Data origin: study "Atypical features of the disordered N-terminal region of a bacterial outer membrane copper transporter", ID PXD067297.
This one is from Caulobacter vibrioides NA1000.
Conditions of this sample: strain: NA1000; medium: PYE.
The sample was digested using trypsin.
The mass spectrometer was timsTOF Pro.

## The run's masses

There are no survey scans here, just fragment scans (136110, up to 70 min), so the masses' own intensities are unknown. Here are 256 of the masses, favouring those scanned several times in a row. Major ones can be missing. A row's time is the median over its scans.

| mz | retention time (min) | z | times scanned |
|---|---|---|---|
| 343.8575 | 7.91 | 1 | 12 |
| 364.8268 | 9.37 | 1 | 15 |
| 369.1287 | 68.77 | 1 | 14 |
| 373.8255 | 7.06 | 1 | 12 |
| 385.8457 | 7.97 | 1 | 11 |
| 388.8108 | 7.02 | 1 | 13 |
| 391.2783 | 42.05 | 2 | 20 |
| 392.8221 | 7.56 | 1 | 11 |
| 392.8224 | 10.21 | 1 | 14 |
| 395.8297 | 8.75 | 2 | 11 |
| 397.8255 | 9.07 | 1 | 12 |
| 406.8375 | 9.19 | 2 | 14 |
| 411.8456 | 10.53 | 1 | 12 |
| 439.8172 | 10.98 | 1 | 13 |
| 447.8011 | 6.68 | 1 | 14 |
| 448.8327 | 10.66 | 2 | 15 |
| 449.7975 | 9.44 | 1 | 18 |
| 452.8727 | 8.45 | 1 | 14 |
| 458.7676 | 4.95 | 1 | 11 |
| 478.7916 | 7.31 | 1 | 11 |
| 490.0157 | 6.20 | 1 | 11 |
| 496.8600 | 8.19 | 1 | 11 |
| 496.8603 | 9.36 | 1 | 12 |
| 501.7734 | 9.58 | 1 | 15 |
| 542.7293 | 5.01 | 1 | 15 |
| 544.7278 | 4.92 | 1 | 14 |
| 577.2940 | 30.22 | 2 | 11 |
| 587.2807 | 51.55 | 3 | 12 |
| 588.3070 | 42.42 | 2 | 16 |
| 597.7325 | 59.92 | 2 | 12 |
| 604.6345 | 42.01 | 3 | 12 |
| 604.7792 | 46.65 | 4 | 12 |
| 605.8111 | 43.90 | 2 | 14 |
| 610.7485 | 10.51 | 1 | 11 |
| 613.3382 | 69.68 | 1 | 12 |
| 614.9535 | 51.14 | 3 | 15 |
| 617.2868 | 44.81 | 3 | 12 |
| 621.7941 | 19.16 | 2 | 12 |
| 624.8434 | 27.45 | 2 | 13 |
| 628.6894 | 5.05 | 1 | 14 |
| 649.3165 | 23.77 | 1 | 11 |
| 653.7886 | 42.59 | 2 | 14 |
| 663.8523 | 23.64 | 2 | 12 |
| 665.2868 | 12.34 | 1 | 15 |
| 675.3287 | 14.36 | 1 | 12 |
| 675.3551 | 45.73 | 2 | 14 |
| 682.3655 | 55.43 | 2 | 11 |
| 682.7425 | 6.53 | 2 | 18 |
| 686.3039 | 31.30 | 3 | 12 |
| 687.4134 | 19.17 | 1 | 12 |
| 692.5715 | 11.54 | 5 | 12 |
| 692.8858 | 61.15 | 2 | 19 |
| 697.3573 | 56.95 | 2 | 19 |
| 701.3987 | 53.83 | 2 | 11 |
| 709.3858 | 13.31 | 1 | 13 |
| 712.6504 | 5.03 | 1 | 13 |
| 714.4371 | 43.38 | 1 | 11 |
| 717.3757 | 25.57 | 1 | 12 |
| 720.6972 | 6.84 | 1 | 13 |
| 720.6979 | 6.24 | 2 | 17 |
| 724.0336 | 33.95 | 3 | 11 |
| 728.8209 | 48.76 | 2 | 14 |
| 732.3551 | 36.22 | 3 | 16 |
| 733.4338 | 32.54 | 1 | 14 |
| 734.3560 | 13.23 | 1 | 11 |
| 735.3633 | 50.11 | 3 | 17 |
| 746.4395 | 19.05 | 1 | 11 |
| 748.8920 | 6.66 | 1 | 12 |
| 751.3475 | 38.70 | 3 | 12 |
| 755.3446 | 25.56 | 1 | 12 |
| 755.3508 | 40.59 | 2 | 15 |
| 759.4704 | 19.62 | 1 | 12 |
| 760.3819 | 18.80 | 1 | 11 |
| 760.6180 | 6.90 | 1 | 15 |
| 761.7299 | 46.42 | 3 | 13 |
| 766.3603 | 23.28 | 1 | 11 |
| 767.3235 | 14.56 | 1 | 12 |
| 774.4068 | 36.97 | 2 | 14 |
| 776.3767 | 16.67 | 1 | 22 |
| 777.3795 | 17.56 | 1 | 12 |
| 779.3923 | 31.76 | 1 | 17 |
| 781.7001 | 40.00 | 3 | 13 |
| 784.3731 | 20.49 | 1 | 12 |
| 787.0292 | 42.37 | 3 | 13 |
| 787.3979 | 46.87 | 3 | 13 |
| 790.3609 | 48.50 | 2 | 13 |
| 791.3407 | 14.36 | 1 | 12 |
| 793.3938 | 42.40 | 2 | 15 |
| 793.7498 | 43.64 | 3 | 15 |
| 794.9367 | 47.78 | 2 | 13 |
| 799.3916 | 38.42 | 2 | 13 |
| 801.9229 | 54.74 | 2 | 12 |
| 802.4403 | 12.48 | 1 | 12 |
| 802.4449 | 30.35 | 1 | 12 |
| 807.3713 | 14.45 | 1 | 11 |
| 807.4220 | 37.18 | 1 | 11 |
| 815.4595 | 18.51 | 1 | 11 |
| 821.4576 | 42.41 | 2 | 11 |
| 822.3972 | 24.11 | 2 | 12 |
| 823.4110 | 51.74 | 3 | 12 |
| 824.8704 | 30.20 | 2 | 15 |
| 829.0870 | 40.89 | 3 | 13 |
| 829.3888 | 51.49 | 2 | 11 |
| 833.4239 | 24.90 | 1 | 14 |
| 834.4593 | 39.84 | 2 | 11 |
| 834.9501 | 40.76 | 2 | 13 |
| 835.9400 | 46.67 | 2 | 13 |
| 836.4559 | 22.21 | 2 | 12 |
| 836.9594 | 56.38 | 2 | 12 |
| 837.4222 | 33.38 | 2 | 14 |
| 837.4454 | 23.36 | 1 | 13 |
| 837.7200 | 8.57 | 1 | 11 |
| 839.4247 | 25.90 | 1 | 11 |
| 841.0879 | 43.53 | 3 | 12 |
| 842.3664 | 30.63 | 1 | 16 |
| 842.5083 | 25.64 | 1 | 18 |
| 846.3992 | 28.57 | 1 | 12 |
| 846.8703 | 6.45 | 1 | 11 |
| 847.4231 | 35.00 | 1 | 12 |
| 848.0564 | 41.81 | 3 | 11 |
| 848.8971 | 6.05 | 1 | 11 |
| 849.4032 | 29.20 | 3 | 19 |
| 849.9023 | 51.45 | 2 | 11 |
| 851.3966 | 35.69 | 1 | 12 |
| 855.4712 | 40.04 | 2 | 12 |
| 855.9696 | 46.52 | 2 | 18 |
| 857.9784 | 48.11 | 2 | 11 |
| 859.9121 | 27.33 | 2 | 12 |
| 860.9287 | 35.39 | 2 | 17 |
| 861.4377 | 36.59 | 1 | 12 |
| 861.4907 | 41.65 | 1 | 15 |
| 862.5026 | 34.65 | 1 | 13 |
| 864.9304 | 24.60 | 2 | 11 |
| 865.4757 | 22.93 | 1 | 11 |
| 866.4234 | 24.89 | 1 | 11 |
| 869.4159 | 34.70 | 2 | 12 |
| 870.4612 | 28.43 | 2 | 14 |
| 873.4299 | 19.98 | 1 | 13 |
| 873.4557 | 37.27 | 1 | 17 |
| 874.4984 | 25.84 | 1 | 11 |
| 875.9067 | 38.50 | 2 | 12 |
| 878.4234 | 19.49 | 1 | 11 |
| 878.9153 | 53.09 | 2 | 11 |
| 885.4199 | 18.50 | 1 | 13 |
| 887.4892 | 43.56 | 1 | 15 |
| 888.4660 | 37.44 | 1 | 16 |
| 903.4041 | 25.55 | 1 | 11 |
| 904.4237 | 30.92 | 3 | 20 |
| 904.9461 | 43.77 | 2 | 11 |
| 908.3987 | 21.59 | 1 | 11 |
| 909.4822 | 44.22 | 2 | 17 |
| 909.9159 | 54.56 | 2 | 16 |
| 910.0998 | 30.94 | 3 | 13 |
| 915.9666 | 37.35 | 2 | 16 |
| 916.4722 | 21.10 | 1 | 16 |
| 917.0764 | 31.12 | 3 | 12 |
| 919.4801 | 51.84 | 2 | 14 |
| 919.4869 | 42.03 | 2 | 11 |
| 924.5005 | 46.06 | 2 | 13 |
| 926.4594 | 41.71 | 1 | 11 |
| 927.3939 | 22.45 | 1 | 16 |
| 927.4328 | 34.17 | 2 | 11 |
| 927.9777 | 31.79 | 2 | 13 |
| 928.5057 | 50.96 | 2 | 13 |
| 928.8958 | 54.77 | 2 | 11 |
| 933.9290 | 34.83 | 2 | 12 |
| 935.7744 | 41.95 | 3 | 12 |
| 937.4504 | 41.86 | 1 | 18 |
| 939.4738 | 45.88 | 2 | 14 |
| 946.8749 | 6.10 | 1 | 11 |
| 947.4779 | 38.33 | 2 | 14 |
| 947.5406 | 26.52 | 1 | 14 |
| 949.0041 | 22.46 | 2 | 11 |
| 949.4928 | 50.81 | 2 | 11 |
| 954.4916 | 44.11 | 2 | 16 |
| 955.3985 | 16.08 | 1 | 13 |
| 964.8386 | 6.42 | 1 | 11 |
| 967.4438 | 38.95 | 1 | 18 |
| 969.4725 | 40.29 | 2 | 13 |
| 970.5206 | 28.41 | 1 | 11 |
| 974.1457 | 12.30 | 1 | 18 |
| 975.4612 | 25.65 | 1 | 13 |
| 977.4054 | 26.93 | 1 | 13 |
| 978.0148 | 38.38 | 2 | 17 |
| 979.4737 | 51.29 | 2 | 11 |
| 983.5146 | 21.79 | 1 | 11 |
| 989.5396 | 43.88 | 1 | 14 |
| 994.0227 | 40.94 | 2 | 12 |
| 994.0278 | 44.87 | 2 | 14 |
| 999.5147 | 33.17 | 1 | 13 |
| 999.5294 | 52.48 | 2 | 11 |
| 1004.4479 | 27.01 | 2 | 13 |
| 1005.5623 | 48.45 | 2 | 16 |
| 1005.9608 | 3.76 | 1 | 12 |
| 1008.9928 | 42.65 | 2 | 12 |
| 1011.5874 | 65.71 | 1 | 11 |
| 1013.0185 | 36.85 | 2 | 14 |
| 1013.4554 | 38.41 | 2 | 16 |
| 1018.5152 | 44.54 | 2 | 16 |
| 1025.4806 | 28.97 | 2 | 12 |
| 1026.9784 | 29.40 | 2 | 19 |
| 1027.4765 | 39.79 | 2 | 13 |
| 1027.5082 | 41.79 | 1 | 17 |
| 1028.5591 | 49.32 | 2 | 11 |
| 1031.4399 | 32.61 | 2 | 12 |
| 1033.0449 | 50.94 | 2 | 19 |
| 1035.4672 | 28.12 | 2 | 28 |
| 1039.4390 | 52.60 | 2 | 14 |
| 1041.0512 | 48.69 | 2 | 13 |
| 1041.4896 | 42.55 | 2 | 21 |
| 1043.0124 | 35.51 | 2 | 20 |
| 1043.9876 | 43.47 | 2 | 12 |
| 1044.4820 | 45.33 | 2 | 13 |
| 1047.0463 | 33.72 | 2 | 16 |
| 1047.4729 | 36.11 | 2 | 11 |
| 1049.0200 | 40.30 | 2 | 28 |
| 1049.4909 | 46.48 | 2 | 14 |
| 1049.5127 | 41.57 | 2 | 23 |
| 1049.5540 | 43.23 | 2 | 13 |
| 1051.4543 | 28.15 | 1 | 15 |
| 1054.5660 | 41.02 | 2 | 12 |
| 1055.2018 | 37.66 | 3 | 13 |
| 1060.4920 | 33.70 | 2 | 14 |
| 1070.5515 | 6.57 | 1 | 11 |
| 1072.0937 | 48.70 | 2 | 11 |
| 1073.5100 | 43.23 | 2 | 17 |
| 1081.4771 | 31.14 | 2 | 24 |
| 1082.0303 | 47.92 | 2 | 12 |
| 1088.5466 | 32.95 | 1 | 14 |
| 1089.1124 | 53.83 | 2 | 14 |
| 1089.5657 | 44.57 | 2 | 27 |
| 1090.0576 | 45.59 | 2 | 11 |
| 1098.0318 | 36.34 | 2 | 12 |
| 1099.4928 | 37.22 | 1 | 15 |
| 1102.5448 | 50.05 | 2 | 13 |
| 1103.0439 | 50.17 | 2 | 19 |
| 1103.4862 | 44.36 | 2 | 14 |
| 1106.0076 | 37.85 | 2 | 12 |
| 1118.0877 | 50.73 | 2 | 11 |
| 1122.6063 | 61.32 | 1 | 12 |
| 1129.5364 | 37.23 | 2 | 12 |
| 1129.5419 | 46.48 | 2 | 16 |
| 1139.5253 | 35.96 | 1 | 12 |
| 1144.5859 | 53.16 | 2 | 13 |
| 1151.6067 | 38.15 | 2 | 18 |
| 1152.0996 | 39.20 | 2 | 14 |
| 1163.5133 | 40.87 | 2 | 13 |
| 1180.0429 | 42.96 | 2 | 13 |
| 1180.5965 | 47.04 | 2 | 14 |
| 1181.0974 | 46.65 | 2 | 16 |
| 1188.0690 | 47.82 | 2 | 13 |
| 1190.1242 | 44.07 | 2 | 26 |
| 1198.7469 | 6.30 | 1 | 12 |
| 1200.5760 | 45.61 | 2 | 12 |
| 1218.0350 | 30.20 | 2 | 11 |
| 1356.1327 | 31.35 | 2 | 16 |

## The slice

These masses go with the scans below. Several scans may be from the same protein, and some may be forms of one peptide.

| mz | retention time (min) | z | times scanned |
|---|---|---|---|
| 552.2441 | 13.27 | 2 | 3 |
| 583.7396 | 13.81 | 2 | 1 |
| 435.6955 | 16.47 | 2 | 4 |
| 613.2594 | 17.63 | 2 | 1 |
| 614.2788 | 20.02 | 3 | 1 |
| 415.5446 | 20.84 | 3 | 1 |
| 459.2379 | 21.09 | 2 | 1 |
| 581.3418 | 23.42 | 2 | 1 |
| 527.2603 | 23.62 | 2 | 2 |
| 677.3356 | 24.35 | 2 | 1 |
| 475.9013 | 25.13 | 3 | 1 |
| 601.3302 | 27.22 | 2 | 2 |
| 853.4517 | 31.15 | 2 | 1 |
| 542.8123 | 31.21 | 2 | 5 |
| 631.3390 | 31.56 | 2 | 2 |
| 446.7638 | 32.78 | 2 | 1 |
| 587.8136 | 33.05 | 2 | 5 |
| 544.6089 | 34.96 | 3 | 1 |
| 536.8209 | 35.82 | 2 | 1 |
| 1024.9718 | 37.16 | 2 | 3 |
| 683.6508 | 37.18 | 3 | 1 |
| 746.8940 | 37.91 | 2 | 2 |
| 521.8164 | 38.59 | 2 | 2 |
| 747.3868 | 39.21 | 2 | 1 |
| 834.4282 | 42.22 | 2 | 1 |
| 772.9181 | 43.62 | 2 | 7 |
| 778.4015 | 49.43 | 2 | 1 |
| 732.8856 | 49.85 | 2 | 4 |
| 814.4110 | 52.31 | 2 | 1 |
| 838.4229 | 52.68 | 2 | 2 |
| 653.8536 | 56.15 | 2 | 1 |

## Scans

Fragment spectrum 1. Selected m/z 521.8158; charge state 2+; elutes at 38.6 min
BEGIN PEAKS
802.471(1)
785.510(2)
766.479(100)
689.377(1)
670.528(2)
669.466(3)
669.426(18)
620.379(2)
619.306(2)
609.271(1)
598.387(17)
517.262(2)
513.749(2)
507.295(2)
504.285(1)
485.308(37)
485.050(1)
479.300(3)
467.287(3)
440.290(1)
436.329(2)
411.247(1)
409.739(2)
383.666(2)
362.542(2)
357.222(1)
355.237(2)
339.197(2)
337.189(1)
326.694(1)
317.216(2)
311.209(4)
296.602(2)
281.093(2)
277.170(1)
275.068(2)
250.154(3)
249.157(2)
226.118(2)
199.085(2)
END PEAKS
Hits: {"YLPAIPAGLK": "firm"}
Ion assignments:
ion	m/z
internal-PAG	226.118
a2	249.157
y3	317.216
y9^2	440.290
y5	485.308
y6	598.387
y7	669.426
y8	766.479

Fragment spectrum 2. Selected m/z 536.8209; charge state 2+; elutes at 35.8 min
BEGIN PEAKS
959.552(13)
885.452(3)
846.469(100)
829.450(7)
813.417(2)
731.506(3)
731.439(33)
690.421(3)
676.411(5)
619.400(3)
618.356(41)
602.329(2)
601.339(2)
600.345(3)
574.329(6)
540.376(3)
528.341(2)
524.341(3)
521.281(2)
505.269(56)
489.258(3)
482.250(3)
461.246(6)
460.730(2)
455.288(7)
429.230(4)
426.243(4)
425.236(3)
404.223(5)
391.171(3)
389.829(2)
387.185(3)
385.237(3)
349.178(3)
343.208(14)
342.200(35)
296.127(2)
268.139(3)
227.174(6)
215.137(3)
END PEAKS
Hits: {"ILDLITTQR": "firm"}
Ion assignments:
ion	m/z
internal-IT	215.137
b2	227.174
b3	342.200
y3	404.223
b4	455.288
y4	505.269
y5-18	600.345
y5-17	601.339
y5	618.356
y6	731.439
y7-17	829.450
y7	846.469
y8	959.552

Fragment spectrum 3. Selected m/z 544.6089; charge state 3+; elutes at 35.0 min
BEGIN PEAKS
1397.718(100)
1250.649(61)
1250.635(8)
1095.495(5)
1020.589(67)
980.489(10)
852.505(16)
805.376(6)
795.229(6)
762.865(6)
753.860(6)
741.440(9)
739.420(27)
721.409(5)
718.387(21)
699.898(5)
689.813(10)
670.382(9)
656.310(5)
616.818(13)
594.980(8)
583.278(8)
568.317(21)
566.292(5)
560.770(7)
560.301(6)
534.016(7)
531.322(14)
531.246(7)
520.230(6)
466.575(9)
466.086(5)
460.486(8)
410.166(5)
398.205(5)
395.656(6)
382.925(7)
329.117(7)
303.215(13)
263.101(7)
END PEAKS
Hits: {"SFFDDPALAHLDKR": "firm"}
Ion assignments:
ion	m/z
internal-FD	263.101
y2	303.215
y12^3	466.575
y4	531.322
y10^2	568.317
y11-18^2	616.818
b12-18^2	656.310
y6-18	721.409
y6	739.420
y7	852.505
y9	1020.589
y11	1250.649
y12	1397.718

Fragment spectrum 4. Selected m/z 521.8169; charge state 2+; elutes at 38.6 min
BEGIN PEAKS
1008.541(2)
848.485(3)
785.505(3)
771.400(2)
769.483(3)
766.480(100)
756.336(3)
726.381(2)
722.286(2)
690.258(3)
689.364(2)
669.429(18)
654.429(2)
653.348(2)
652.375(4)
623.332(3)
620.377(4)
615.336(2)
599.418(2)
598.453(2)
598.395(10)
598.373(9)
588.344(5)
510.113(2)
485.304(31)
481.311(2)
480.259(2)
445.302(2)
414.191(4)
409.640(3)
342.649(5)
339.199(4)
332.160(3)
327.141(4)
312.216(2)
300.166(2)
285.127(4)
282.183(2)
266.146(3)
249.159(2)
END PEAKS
The same precursor as scan 1 and at about the same time. The peaks in common include scan 1's y5, y6, y7 and y8.
Hits: {"YLPAIPAGLK": "fair"}
Ion assignments:
ion	m/z
a2	249.159
internal-LPA	282.183
y5	485.304
y6	598.395
y7	669.429
y8	766.480

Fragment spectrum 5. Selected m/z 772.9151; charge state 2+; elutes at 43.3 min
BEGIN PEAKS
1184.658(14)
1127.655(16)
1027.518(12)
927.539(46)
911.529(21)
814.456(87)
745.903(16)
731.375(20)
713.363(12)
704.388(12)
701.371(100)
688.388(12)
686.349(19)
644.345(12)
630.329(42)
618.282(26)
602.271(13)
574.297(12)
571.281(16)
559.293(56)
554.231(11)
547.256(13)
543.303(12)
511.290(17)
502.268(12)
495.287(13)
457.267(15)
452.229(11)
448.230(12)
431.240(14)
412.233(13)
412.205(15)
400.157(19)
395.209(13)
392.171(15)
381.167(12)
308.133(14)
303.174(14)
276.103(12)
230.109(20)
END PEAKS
Hits: {"AASMGSLLLAAGAAGQR": "firm"}
Ion assignments:
ion	m/z
b3	230.109
y2	303.174
b5-18	400.157
y4	431.240
y5	502.268
y6	559.293
b7	618.282
y7	630.329
y8	701.371
b8-18	713.363
b8	731.375
y9	814.456
y10	927.539
y12	1127.655
y13	1184.658

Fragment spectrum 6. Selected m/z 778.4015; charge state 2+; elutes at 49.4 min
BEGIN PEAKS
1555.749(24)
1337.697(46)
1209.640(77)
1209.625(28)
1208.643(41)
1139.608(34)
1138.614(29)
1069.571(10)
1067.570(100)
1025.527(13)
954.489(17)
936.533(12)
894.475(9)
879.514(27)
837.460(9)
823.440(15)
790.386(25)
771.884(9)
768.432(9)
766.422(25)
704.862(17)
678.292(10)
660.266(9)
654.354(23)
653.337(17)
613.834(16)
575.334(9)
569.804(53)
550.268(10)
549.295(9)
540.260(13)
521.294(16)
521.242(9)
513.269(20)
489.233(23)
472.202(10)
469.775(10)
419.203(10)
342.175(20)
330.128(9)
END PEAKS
Hits: {"IAMSHLILGMAAQAE": "firm"}
Ion assignments:
ion	m/z
y3-17	330.128
internal-AAQA	342.175
y5-17	472.202
y5	489.233
b5	540.260
b11^2	569.804
b6	653.337
y7-17	660.266
b14^2	704.862
b7	766.422
y8	790.386
b8	879.514
b9	936.533
b10	1067.570
b11	1138.614
b11 13C	1139.608
b12	1209.640
b13	1337.697

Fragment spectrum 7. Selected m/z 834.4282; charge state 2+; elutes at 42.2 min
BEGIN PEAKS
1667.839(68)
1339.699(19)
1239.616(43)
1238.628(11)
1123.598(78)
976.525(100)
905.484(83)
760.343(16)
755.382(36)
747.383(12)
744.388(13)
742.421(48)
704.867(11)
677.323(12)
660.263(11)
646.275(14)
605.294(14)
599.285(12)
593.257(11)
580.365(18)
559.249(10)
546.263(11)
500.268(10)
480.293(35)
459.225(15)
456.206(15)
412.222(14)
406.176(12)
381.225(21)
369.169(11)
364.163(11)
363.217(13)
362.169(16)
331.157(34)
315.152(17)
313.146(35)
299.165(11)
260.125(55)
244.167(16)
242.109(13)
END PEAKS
Hits: {"ASTAVDFAYYVVHPK": "firm"}
Ion assignments:
ion	m/z
b3-18	242.109
y2	244.167
b3	260.125
b4-18	313.146
b4	331.157
internal-VDF	362.169
y3-18	363.217
y3	381.225
b5-18	412.222
y4	480.293
y12^2	704.867
y6	742.421
y13^2	755.382
y7	905.484
y8	976.525
y9	1123.598
y10	1238.628
precursor	1667.839

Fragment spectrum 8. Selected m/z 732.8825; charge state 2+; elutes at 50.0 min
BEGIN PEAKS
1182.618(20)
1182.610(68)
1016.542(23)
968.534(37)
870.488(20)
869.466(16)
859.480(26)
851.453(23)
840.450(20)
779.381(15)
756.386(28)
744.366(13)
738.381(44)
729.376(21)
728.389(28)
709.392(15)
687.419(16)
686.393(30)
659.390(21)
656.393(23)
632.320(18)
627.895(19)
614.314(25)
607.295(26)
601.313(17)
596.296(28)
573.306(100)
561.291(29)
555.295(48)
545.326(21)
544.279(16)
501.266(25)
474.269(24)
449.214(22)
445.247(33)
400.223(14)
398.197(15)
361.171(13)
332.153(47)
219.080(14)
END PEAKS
Hits: {"SMILGALATGTTTVE": "good"}
Ion assignments:
ion	m/z
b2	219.080
internal-TGTT	361.171
b4	445.247
b6-18	555.295
b6	573.306
y6	607.295
b7	686.393
y8	779.381
b11	1016.542

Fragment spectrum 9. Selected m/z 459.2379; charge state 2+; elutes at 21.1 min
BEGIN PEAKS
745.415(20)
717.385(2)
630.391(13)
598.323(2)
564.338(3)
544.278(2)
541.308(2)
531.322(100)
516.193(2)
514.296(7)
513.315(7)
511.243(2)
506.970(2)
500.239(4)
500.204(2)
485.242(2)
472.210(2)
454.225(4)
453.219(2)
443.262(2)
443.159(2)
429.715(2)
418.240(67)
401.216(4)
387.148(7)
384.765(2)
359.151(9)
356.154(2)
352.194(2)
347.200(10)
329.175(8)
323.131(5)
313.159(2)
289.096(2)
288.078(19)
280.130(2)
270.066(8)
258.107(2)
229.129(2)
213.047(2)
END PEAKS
Hits: {"GDDVLATAR": "firm"}
Ion assignments:
ion	m/z
y2-17	229.129
b3-18	270.066
b3	288.078
y3	347.200
b4	387.148
y4-17	401.216
y4	418.240
b5	500.239
y5-18	513.315
y5-17	514.296
y5	531.322
y6	630.391
y7	745.415

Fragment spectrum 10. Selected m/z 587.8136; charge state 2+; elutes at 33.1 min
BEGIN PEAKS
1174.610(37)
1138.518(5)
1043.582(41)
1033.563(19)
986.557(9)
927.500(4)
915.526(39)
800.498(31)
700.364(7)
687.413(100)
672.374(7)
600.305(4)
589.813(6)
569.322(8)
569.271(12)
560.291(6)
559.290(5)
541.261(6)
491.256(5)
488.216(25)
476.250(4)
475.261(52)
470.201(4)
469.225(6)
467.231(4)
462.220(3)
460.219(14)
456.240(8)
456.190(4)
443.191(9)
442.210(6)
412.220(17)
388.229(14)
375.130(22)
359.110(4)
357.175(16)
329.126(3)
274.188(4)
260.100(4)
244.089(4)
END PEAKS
Hits: {"MGADLVISNVR": "firm"}
Ion assignments:
ion	m/z
y2	274.188
internal-GADL	357.175
b4	375.130
y3	388.229
a5	460.219
b5-18	470.201
y4	475.261
b5	488.216
b6-18	569.271
a7	672.374
y6	687.413
b7	700.364
y7	800.498
y8	915.526
y9	986.557
y10	1043.582

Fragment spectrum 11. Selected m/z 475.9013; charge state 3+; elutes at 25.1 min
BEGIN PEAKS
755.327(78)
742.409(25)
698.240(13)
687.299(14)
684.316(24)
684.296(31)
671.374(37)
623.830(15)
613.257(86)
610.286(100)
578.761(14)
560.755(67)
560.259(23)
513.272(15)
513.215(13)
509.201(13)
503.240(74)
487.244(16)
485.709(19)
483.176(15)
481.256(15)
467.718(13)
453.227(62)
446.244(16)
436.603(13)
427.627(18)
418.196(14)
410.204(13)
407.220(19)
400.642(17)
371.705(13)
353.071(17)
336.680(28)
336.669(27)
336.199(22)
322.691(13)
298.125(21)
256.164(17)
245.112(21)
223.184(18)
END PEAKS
Hits: {"KKDDLAAAC(cam)FMR": "good"}
Ion assignments:
ion	m/z
internal-LAA	256.164
b7^2	371.705
b8^2	407.220
y3	453.227
b4	487.244
y4	613.257
b6	671.374
y5	684.296
b7	742.409
y6	755.327

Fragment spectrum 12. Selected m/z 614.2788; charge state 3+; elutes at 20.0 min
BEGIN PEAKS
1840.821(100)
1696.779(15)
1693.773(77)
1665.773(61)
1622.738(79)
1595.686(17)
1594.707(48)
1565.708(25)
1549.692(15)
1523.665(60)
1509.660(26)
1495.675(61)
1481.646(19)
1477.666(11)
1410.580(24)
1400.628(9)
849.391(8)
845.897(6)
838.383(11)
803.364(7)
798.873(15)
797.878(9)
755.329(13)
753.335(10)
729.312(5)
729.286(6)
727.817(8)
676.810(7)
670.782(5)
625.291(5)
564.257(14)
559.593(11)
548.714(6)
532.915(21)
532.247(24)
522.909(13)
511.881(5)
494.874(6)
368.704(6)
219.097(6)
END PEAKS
Hits: {"GSFYHHHDDKDALVAE": "firm"}
Ion assignments:
ion	m/z
y2	219.097
b9^2	548.714
y11^2	625.291
b6	729.312
b13-18^2	753.335
b14-17^2	803.364
b15-18^2	838.383
b12	1410.580
a13	1495.675
b13	1523.665
y13	1549.692
b14	1622.738
a15	1665.773
b15	1693.773
y14	1696.779
precursor	1840.821

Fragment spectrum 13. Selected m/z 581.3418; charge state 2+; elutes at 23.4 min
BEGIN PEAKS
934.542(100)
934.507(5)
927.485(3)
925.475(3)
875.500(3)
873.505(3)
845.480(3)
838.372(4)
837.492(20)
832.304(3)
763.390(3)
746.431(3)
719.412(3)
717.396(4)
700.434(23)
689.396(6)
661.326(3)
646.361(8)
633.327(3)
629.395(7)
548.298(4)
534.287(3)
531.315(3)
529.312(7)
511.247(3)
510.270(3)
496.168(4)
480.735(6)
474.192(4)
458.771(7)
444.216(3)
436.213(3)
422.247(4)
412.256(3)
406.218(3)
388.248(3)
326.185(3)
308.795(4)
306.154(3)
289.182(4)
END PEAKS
Hits: {"NIPHAAGLVAAK": "firm"}
Ion assignments:
ion	m/z
y3	289.182
internal-PHA	306.154
y4	388.248
y7	629.395
y8	700.434
y9	837.492
b9	873.505
y10	934.542

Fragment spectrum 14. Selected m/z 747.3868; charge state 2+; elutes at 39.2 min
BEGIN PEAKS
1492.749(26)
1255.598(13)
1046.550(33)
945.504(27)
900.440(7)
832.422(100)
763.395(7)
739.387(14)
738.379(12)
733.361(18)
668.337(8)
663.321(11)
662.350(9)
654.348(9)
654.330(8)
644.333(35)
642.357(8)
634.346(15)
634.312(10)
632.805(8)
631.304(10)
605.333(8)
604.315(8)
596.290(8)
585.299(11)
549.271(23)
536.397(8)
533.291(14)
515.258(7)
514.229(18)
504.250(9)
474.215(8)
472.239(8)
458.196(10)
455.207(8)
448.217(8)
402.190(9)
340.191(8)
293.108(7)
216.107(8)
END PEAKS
Hits: {"GLNYTLPMASAQ(deam)VK": "fair"}
Ion assignments:
ion	m/z
b4	448.217
y5	533.291
b5	549.271
b6-18	644.333
b6	662.350
precursor-18^2	738.379
y8	832.422
y9	945.504
y10	1046.550

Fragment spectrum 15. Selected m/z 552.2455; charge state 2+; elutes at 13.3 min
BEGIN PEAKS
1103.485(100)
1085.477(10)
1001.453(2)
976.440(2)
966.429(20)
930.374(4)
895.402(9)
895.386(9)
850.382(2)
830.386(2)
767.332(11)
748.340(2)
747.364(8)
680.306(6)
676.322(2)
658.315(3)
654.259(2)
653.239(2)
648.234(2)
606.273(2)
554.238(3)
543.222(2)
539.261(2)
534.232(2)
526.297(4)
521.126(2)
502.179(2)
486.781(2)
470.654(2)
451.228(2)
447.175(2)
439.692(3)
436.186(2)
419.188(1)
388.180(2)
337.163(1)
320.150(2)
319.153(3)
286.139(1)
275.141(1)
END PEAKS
Hits: {"HAQSGGDFER": "firm"}
Ion assignments:
ion	m/z
b3-18	319.153
b3	337.163
y8-17^2	439.692
y3	451.228
y6	680.306
y7	767.332
y8	895.386
y9	966.429
precursor	1103.485

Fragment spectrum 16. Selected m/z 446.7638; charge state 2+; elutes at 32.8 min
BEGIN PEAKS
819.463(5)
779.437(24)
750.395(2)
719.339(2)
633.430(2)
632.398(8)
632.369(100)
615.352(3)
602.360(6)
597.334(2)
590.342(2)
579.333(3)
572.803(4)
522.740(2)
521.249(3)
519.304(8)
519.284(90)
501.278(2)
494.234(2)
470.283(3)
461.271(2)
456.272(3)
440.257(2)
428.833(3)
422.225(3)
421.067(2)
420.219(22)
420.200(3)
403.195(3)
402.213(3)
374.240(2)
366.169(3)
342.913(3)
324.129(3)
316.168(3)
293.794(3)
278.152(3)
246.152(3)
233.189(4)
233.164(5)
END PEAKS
Hits: {"LFLVSSAR": "firm"}
Ion assignments:
ion	m/z
a2	233.164
y2	246.152
b3	374.240
y4-18	402.213
y4-17	403.195
y4	420.219
y5-18	501.278
y5	519.284
y6-17	615.352
y6	632.369
y7	779.437

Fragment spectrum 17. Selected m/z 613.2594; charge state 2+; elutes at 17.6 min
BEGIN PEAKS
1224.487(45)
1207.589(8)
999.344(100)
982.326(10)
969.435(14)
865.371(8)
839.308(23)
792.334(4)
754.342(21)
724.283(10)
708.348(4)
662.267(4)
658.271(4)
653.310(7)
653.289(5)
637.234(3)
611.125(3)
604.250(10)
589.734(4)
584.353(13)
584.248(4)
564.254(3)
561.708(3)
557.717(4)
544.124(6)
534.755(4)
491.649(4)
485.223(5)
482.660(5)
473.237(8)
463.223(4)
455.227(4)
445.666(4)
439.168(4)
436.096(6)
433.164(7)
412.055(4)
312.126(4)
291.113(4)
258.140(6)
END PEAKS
Hits: {"LIC(cam)DC(cam)C(cam)GATR": "fair"}
Ion assignments:
ion	m/z
internal-C(cam)DC(cam)	436.096
y5	564.254
precursor-18^2	604.250
b5	662.267
y6	724.283
y7	839.308
y8-17	982.326
y8	999.344

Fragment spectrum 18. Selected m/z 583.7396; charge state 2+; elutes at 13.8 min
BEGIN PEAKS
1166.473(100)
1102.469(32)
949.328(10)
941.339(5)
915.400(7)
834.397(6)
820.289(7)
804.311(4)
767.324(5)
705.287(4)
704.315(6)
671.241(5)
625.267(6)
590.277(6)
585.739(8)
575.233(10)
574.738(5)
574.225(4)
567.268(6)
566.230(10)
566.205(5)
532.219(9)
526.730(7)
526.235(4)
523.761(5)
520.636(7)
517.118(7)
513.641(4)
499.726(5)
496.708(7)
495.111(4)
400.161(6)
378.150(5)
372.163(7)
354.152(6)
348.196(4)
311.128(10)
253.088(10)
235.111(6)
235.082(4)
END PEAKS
Hits: {"DHFM(ox)SADEAK": "good"}
Ion assignments:
ion	m/z
b2-18	235.082
a3	372.163
b3	400.161
y9^2	526.235
precursor-18^2	574.738
precursor-17^2	575.233
y7	767.324
b7	820.289
b8	949.328
precursor	1166.473

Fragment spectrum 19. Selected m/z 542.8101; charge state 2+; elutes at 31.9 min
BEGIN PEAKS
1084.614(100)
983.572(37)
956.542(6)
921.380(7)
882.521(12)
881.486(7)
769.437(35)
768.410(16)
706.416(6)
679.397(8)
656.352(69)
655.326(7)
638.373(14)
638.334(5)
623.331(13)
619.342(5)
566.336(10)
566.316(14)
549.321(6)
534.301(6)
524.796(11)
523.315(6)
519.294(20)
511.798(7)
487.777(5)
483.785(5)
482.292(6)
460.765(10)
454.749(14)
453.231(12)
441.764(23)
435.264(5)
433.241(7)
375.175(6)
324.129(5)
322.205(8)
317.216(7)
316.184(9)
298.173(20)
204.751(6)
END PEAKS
Hits: {"TTILHAMLGK": "firm"}
Ion assignments:
ion	m/z
b3-18	298.173
b3	316.184
y3	317.216
y8^2	441.764
y9-17^2	483.785
y5	519.294
precursor-17^2	534.301
b5	566.336
y6	656.352
b7	768.410
y7	769.437
b8	881.486
y8	882.521
y9	983.572
precursor	1084.614

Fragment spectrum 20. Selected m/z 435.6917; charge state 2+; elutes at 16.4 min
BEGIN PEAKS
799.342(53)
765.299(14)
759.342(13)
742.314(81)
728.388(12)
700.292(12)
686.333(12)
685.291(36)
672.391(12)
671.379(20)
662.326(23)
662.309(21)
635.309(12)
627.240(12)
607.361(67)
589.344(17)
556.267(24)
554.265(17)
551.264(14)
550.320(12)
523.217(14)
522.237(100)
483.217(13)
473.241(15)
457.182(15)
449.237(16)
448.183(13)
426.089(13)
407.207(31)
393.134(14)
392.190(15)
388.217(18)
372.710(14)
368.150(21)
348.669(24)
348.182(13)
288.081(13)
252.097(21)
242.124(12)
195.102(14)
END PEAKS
Hits: {"AGGYDMTR": "firm"}
Ion assignments:
ion	m/z
y3	407.207
y4	522.237
y5	685.291
y6	742.314
y7	799.342

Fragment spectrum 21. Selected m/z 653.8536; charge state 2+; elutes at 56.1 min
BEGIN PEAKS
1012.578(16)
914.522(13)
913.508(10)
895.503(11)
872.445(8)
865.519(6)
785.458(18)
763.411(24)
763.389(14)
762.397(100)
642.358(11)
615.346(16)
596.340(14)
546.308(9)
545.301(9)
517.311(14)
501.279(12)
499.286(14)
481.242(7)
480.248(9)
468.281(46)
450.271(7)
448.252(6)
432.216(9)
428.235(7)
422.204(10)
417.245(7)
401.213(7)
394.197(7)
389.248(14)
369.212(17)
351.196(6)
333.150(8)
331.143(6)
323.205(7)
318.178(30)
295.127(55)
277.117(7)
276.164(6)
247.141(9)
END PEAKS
Hits: {"GFLVQPGTIVFE": "firm"}
Ion assignments:
ion	m/z
internal-VF	247.141
y2-18	277.117
y2	295.127
b3	318.178
internal-PGTI	369.212
y3	394.197
b4	417.245
internal-PGTIV	468.281
a5	517.311
b5	545.301
internal-PGTIVF	615.346
b6	642.358
y7	762.397
y8-18	872.445
b9-18	895.503
b9	913.508
b10	1012.578

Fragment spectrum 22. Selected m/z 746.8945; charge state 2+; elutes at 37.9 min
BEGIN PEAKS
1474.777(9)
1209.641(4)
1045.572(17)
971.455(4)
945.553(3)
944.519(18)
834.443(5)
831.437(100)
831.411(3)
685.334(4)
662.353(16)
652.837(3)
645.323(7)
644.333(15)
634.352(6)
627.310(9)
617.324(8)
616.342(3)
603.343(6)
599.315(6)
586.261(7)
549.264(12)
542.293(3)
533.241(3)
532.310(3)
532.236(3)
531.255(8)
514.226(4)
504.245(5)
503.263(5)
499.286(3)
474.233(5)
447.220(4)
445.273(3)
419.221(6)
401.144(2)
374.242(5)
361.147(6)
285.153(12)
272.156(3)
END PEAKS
Hits: {"GLNYTLPMASAQVK": "firm"}
Ion assignments:
ion	m/z
b3	285.153
y3	374.242
y4	445.273
b5-18	531.255
b5-17	532.236
y5	532.310
b5	549.264
internal-PMASAQ	586.261
y6	603.343
a6	634.352
b6-18	644.333
b6-17	645.323
y12-18^2	652.837
b6	662.353
y8	831.437
y9	944.519
y10	1045.572

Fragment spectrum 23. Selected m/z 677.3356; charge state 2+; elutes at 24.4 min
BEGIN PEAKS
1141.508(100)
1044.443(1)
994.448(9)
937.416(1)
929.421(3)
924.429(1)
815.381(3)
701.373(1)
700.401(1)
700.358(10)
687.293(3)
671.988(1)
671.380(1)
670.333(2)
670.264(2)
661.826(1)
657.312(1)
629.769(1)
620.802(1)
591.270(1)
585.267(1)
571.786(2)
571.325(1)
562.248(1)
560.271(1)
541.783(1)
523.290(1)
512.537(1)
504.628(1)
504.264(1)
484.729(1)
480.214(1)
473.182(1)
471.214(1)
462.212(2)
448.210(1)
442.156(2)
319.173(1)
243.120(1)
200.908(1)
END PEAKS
Hits: {"LVPDNDPDRLAE": "firm"}
Ion assignments:
ion	m/z
internal-PDND	442.156
y10-18^2	562.248
y11^2	620.802
y6	700.358
y7	815.381
y8	929.421
y9	1044.443
y10	1141.508

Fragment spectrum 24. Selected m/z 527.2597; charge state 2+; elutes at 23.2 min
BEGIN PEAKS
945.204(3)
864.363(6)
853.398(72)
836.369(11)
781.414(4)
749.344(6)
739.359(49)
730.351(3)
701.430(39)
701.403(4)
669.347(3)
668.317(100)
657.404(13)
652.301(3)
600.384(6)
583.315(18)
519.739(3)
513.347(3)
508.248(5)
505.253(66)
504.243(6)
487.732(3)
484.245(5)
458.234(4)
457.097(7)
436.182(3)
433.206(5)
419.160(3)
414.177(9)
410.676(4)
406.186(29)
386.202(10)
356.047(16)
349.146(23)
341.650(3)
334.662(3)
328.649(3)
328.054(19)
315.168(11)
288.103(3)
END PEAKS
Hits: {"SLNAYVAC(cam)R": "firm"}
Ion assignments:
ion	m/z
b3	315.168
y5^2	334.662
b4	386.202
y3	406.186
y4	505.253
y5	668.317
y6	739.359
y7-17	836.369
y7	853.398

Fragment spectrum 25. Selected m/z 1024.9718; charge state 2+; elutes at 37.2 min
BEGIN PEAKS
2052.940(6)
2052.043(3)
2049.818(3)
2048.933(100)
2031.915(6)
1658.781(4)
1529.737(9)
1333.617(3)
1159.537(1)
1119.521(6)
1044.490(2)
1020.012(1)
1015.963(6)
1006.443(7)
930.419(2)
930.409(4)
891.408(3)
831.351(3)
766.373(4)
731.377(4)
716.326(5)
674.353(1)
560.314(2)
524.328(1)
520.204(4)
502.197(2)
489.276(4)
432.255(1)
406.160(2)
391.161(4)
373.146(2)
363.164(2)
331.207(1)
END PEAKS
Hits: {"GGFEEPVDVIDC(cam)GNAGTGVR": "firm"}
Ion assignments:
ion	m/z
y3	331.207
a4	363.164
b4-18	373.146
b4	391.161
internal-FEE	406.160
y4	432.255
y5	489.276
b5-18	502.197
b5	520.204
y6	560.314
y7	674.353
b7	716.326
y8	731.377
b8	831.351
y9	891.408
b9	930.419
y10	1006.443
precursor-18^2	1015.963
y11	1119.521
y13	1333.617
y15	1529.737
y16	1658.781
precursor	2048.933

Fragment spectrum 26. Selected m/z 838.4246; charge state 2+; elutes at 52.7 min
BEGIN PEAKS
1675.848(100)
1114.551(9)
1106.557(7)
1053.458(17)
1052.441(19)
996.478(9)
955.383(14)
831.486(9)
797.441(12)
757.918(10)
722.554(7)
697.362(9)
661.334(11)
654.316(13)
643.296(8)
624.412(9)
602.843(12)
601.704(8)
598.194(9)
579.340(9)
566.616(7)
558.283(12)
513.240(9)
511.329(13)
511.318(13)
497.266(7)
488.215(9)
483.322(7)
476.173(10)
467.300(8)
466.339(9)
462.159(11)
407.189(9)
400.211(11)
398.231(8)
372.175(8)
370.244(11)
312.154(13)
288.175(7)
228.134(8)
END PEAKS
Hits: {"IGLGGLLPSDC(cam)DVFGR": "tentative"}
Ion assignments:
ion	m/z
b6	511.329
b7	624.412
y8	955.383
y9	1052.441
precursor	1675.848

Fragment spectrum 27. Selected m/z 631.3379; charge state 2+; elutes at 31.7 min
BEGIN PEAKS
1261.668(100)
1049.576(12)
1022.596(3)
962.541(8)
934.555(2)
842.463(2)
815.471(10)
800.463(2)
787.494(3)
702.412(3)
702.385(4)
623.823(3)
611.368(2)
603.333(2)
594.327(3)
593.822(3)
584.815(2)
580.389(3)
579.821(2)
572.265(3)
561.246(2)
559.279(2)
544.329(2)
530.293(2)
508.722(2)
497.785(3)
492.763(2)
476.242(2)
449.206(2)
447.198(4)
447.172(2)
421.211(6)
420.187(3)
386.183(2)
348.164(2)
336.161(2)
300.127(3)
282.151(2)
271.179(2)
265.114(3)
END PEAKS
Hits: {"TYRPALIFSHG": "firm"}
Ion assignments:
ion	m/z
b2	265.114
y3	300.127
b3	421.211
y4	447.198
b10-18^2	584.815
b10^2	593.822
b10^2 13C	594.327
b6	702.385
b7	815.471
b8	962.541
b9	1049.576
precursor	1261.668

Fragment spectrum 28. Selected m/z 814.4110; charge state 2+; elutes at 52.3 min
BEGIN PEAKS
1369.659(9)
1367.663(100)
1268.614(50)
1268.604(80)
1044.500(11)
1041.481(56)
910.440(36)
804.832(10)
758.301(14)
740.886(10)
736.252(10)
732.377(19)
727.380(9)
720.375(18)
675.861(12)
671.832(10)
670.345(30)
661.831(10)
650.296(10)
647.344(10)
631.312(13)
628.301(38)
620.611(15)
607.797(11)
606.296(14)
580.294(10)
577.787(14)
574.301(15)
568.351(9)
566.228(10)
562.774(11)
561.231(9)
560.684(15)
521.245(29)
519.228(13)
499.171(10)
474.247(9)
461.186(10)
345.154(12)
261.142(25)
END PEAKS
Hits: {"EAHAGAPLYMLGGVIE": "good"}
Ion assignments:
ion	m/z
y2	261.142
y5	474.247
b6-18	519.228
b10^2	521.245
b11^2	577.787
b12^2	606.296
b15^2	740.886
b9	910.440
b10	1041.481
b13	1268.614
b14	1367.663

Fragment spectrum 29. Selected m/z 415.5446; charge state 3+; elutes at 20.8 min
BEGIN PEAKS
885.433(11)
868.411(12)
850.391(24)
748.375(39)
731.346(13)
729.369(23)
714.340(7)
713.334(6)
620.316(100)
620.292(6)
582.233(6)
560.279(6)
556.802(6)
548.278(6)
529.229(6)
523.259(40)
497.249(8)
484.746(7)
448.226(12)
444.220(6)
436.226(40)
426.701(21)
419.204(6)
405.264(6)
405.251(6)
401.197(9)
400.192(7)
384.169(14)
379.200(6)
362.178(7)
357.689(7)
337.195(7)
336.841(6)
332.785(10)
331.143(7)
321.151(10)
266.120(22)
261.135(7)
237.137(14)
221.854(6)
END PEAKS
Hits: {"IM(ox)VHQPSGGFR": "firm"}
Ion assignments:
ion	m/z
y3-17	362.178
internal-M(ox)VH	384.169
y4-17	419.204
y4	436.226
b4	497.249
y5	523.259
y6	620.316
y7-17	731.346
y7	748.375
y8-17	868.411
y8	885.433

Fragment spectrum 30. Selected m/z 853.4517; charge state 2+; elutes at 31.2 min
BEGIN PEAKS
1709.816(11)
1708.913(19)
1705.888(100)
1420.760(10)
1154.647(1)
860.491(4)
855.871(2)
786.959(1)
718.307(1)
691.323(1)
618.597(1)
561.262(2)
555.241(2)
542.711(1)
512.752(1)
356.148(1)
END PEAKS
Hits: {"VGEPGDYKPGIAALYR": "good"}
Ion assignments:
ion	m/z
b6	555.241
b7	718.307
y8	860.491
y13	1420.760
precursor	1705.888

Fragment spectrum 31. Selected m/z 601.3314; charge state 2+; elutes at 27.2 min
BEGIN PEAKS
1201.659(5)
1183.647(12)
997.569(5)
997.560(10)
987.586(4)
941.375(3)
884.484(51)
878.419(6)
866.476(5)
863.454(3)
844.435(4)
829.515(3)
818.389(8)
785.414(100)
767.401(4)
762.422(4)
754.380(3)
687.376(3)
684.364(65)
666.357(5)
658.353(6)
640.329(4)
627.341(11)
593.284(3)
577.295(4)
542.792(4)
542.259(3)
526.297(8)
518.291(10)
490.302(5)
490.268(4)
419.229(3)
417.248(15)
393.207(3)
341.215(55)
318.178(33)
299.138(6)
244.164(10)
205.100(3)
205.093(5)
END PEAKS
Hits: {"GFIVTGTGQPPK": "firm"}
Ion assignments:
ion	m/z
b2	205.100
y2	244.164
b3	318.178
y3	341.215
y8^2	393.207
b4	417.248
a5	490.302
b5	518.291
y5	526.297
y6	627.341
b7-18	658.353
y7-18	666.357
y7	684.364
y8-18	767.401
y8	785.414
b9-17	844.435
y9-18	866.476
y9	884.484
y10	997.569
precursor	1201.659

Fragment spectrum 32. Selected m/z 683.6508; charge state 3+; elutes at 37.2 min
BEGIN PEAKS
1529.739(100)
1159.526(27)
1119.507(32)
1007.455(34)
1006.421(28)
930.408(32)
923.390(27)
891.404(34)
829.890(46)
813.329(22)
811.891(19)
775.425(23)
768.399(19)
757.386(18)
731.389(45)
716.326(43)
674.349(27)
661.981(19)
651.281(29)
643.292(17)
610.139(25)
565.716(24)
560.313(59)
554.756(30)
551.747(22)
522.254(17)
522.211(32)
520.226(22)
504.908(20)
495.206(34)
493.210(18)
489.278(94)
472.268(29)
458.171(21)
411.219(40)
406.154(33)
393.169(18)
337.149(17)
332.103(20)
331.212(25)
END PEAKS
Same neutral mass as scan 25, in a different charge state and at about the same time. Recurring here: that scan's y5, y6, y7, y8, y9, y10, y11 and y15.
Hits: {"GGFEEPVDVIDC(cam)GNAGTGVR": "firm"}
Ion assignments:
ion	m/z
y3	331.212
internal-C(cam)GN	332.103
internal-PVDV	411.219
y5	489.278
y10-17^2	495.206
y11-17^2	551.747
y6	560.313
y7	674.349
b7	716.326
y8	731.389
b8-18	813.329
y16^2	829.890
y9	891.404
b9	930.408
y10	1006.421
y11	1119.507
y15	1529.739

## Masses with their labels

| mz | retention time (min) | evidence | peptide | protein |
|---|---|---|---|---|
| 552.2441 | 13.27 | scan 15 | HAQSGGDFER | sixA |
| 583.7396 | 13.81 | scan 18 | DHFM(ox)SADEAK | clpP |
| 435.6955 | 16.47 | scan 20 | AGGYDMTR | SalR-family ligand-binding transcriptional regulator (A0A0H3C973) |
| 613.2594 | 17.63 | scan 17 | LIC(cam)DC(cam)C(cam)GATR (uncertain) | Zinc uptake regulation protein (A0A0H3C4D3), if the peptide is right |
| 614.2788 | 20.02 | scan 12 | GSFYHHHDDKDALVAE | TetR-family transcriptional regulator (A0A0H3CCR9) |
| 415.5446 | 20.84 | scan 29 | IM(ox)VHQPSGGFR | clpP |
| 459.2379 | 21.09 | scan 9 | GDDVLATAR | aroA |
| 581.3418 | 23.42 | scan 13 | NIPHAAGLVAAK | 1-acyl-sn-glycerol-3-phosphate acyltransferase (A0A0H3CA30) |
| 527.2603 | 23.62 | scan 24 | SLNAYVAC(cam)R | Zinc uptake regulation protein (A0A0H3C4D3) |
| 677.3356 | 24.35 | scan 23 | LVPDNDPDRLAE | Glycosyltransferase (A0A0H3CEG8) |
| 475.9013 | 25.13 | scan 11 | KKDDLAAAC(cam)FMR | TetR-family transcriptional regulator (A0A0H3CCR9) |
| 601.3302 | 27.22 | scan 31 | GFIVTGTGQPPK | aroA |
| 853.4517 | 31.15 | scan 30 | VGEPGDYKPGIAALYR | 1-acyl-sn-glycerol-3-phosphate acyltransferase (A0A0H3CA30) |
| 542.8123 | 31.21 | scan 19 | TTILHAMLGK | Glycosyltransferase (A0A0H3CEG8) |
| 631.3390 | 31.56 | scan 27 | TYRPALIFSHG | Glycosyltransferase (A0A0H3CEG8) |
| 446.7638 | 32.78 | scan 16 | LFLVSSAR | sixA |
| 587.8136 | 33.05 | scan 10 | MGADLVISNVR | aroA |
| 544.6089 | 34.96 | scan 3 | SFFDDPALAHLDKR | TetR-family transcriptional regulator (A0A0H3CCR9) |
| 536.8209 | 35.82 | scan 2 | ILDLITTQR | SalR-family ligand-binding transcriptional regulator (A0A0H3C973) |
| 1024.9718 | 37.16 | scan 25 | GGFEEPVDVIDC(cam)GNAGTGVR | aroA |
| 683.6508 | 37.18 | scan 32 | GGFEEPVDVIDC(cam)GNAGTGVR | aroA |
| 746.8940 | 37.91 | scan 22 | GLNYTLPMASAQVK | aroA |
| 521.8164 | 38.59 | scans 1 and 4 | YLPAIPAGLK | 1-acyl-sn-glycerol-3-phosphate acyltransferase (A0A0H3CA30) |
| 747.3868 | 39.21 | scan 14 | GLNYTLPMASAQ(deam)VK (uncertain) | aroA, if the peptide is right |
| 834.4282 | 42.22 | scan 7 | ASTAVDFAYYVVHPK | LysR-family transcriptional regulator (A0A0H3C7A7) |
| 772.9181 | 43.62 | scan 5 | AASMGSLLLAAGAAGQR | clpP |
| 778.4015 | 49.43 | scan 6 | IAMSHLILGMAAQAE | aroA |
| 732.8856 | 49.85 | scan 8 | SMILGALATGTTTVE | aroA |
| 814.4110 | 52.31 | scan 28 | EAHAGAPLYMLGGVIE | Hot dog superfamily thioesterase (A0A0H3C3E4) |
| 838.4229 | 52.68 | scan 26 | IGLGGLLPSDC(cam)DVFGR (uncertain) | Hot dog superfamily thioesterase (A0A0H3C3E4), if the peptide is right |
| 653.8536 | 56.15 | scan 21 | GFLVQPGTIVFE | 1-acyl-sn-glycerol-3-phosphate acyltransferase (A0A0H3CA30) |

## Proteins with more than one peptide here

- Scans 1, 13, 21 and 30: 4 peptides of 1-acyl-sn-glycerol-3-phosphate acyltransferase (CCNA_02302, A0A0H3CA30). These scans cover residues 65-76, 156-171 and 191-212 of its 236 residues. Scan 4 may belong here too.
- Scans 2 and 20: 2 peptides of SalR-family ligand-binding transcriptional regulator (CCNA_01829, A0A0H3C973). These scans cover residues 117-125 and 174-181 of its 348 residues.
- Scans 3, 11 and 12: 3 peptides of TetR-family transcriptional regulator (CCNA_03296, A0A0H3CCR9). These scans cover residues 62-73, 147-160 and 262-277 of its 411 residues.
- Scans 5, 18 and 29: 3 peptides of ATP-dependent Clp protease proteolytic subunit (clpP, B8GX16). These scans cover residues 104-120, 128-138 and 180-189 of its 209 residues.
- Scans 6, 8, 9, 10, 22, 25, 31 and 32: 7 peptides of 3-phosphoshikimate 1-carboxyvinyltransferase (aroA, B8H6A8). These scans cover residues 30-44, 49-57, 80-99, 158-171, 281-291, 375-386 and 399-413 of its 443 residues. Scan 14 may belong here too.
- Scans 15 and 16: 2 peptides of Phosphohistidine phosphatase SixA (sixA, A0A0H3C5R5). These scans cover residues 15-24 and 50-57 of its 170 residues.
- Scans 19, 23 and 27: 3 peptides of Glycosyltransferase (CCNA_03277, A0A0H3CEG8). These scans cover residues 2-11, 82-92 and 291-302 of its 349 residues.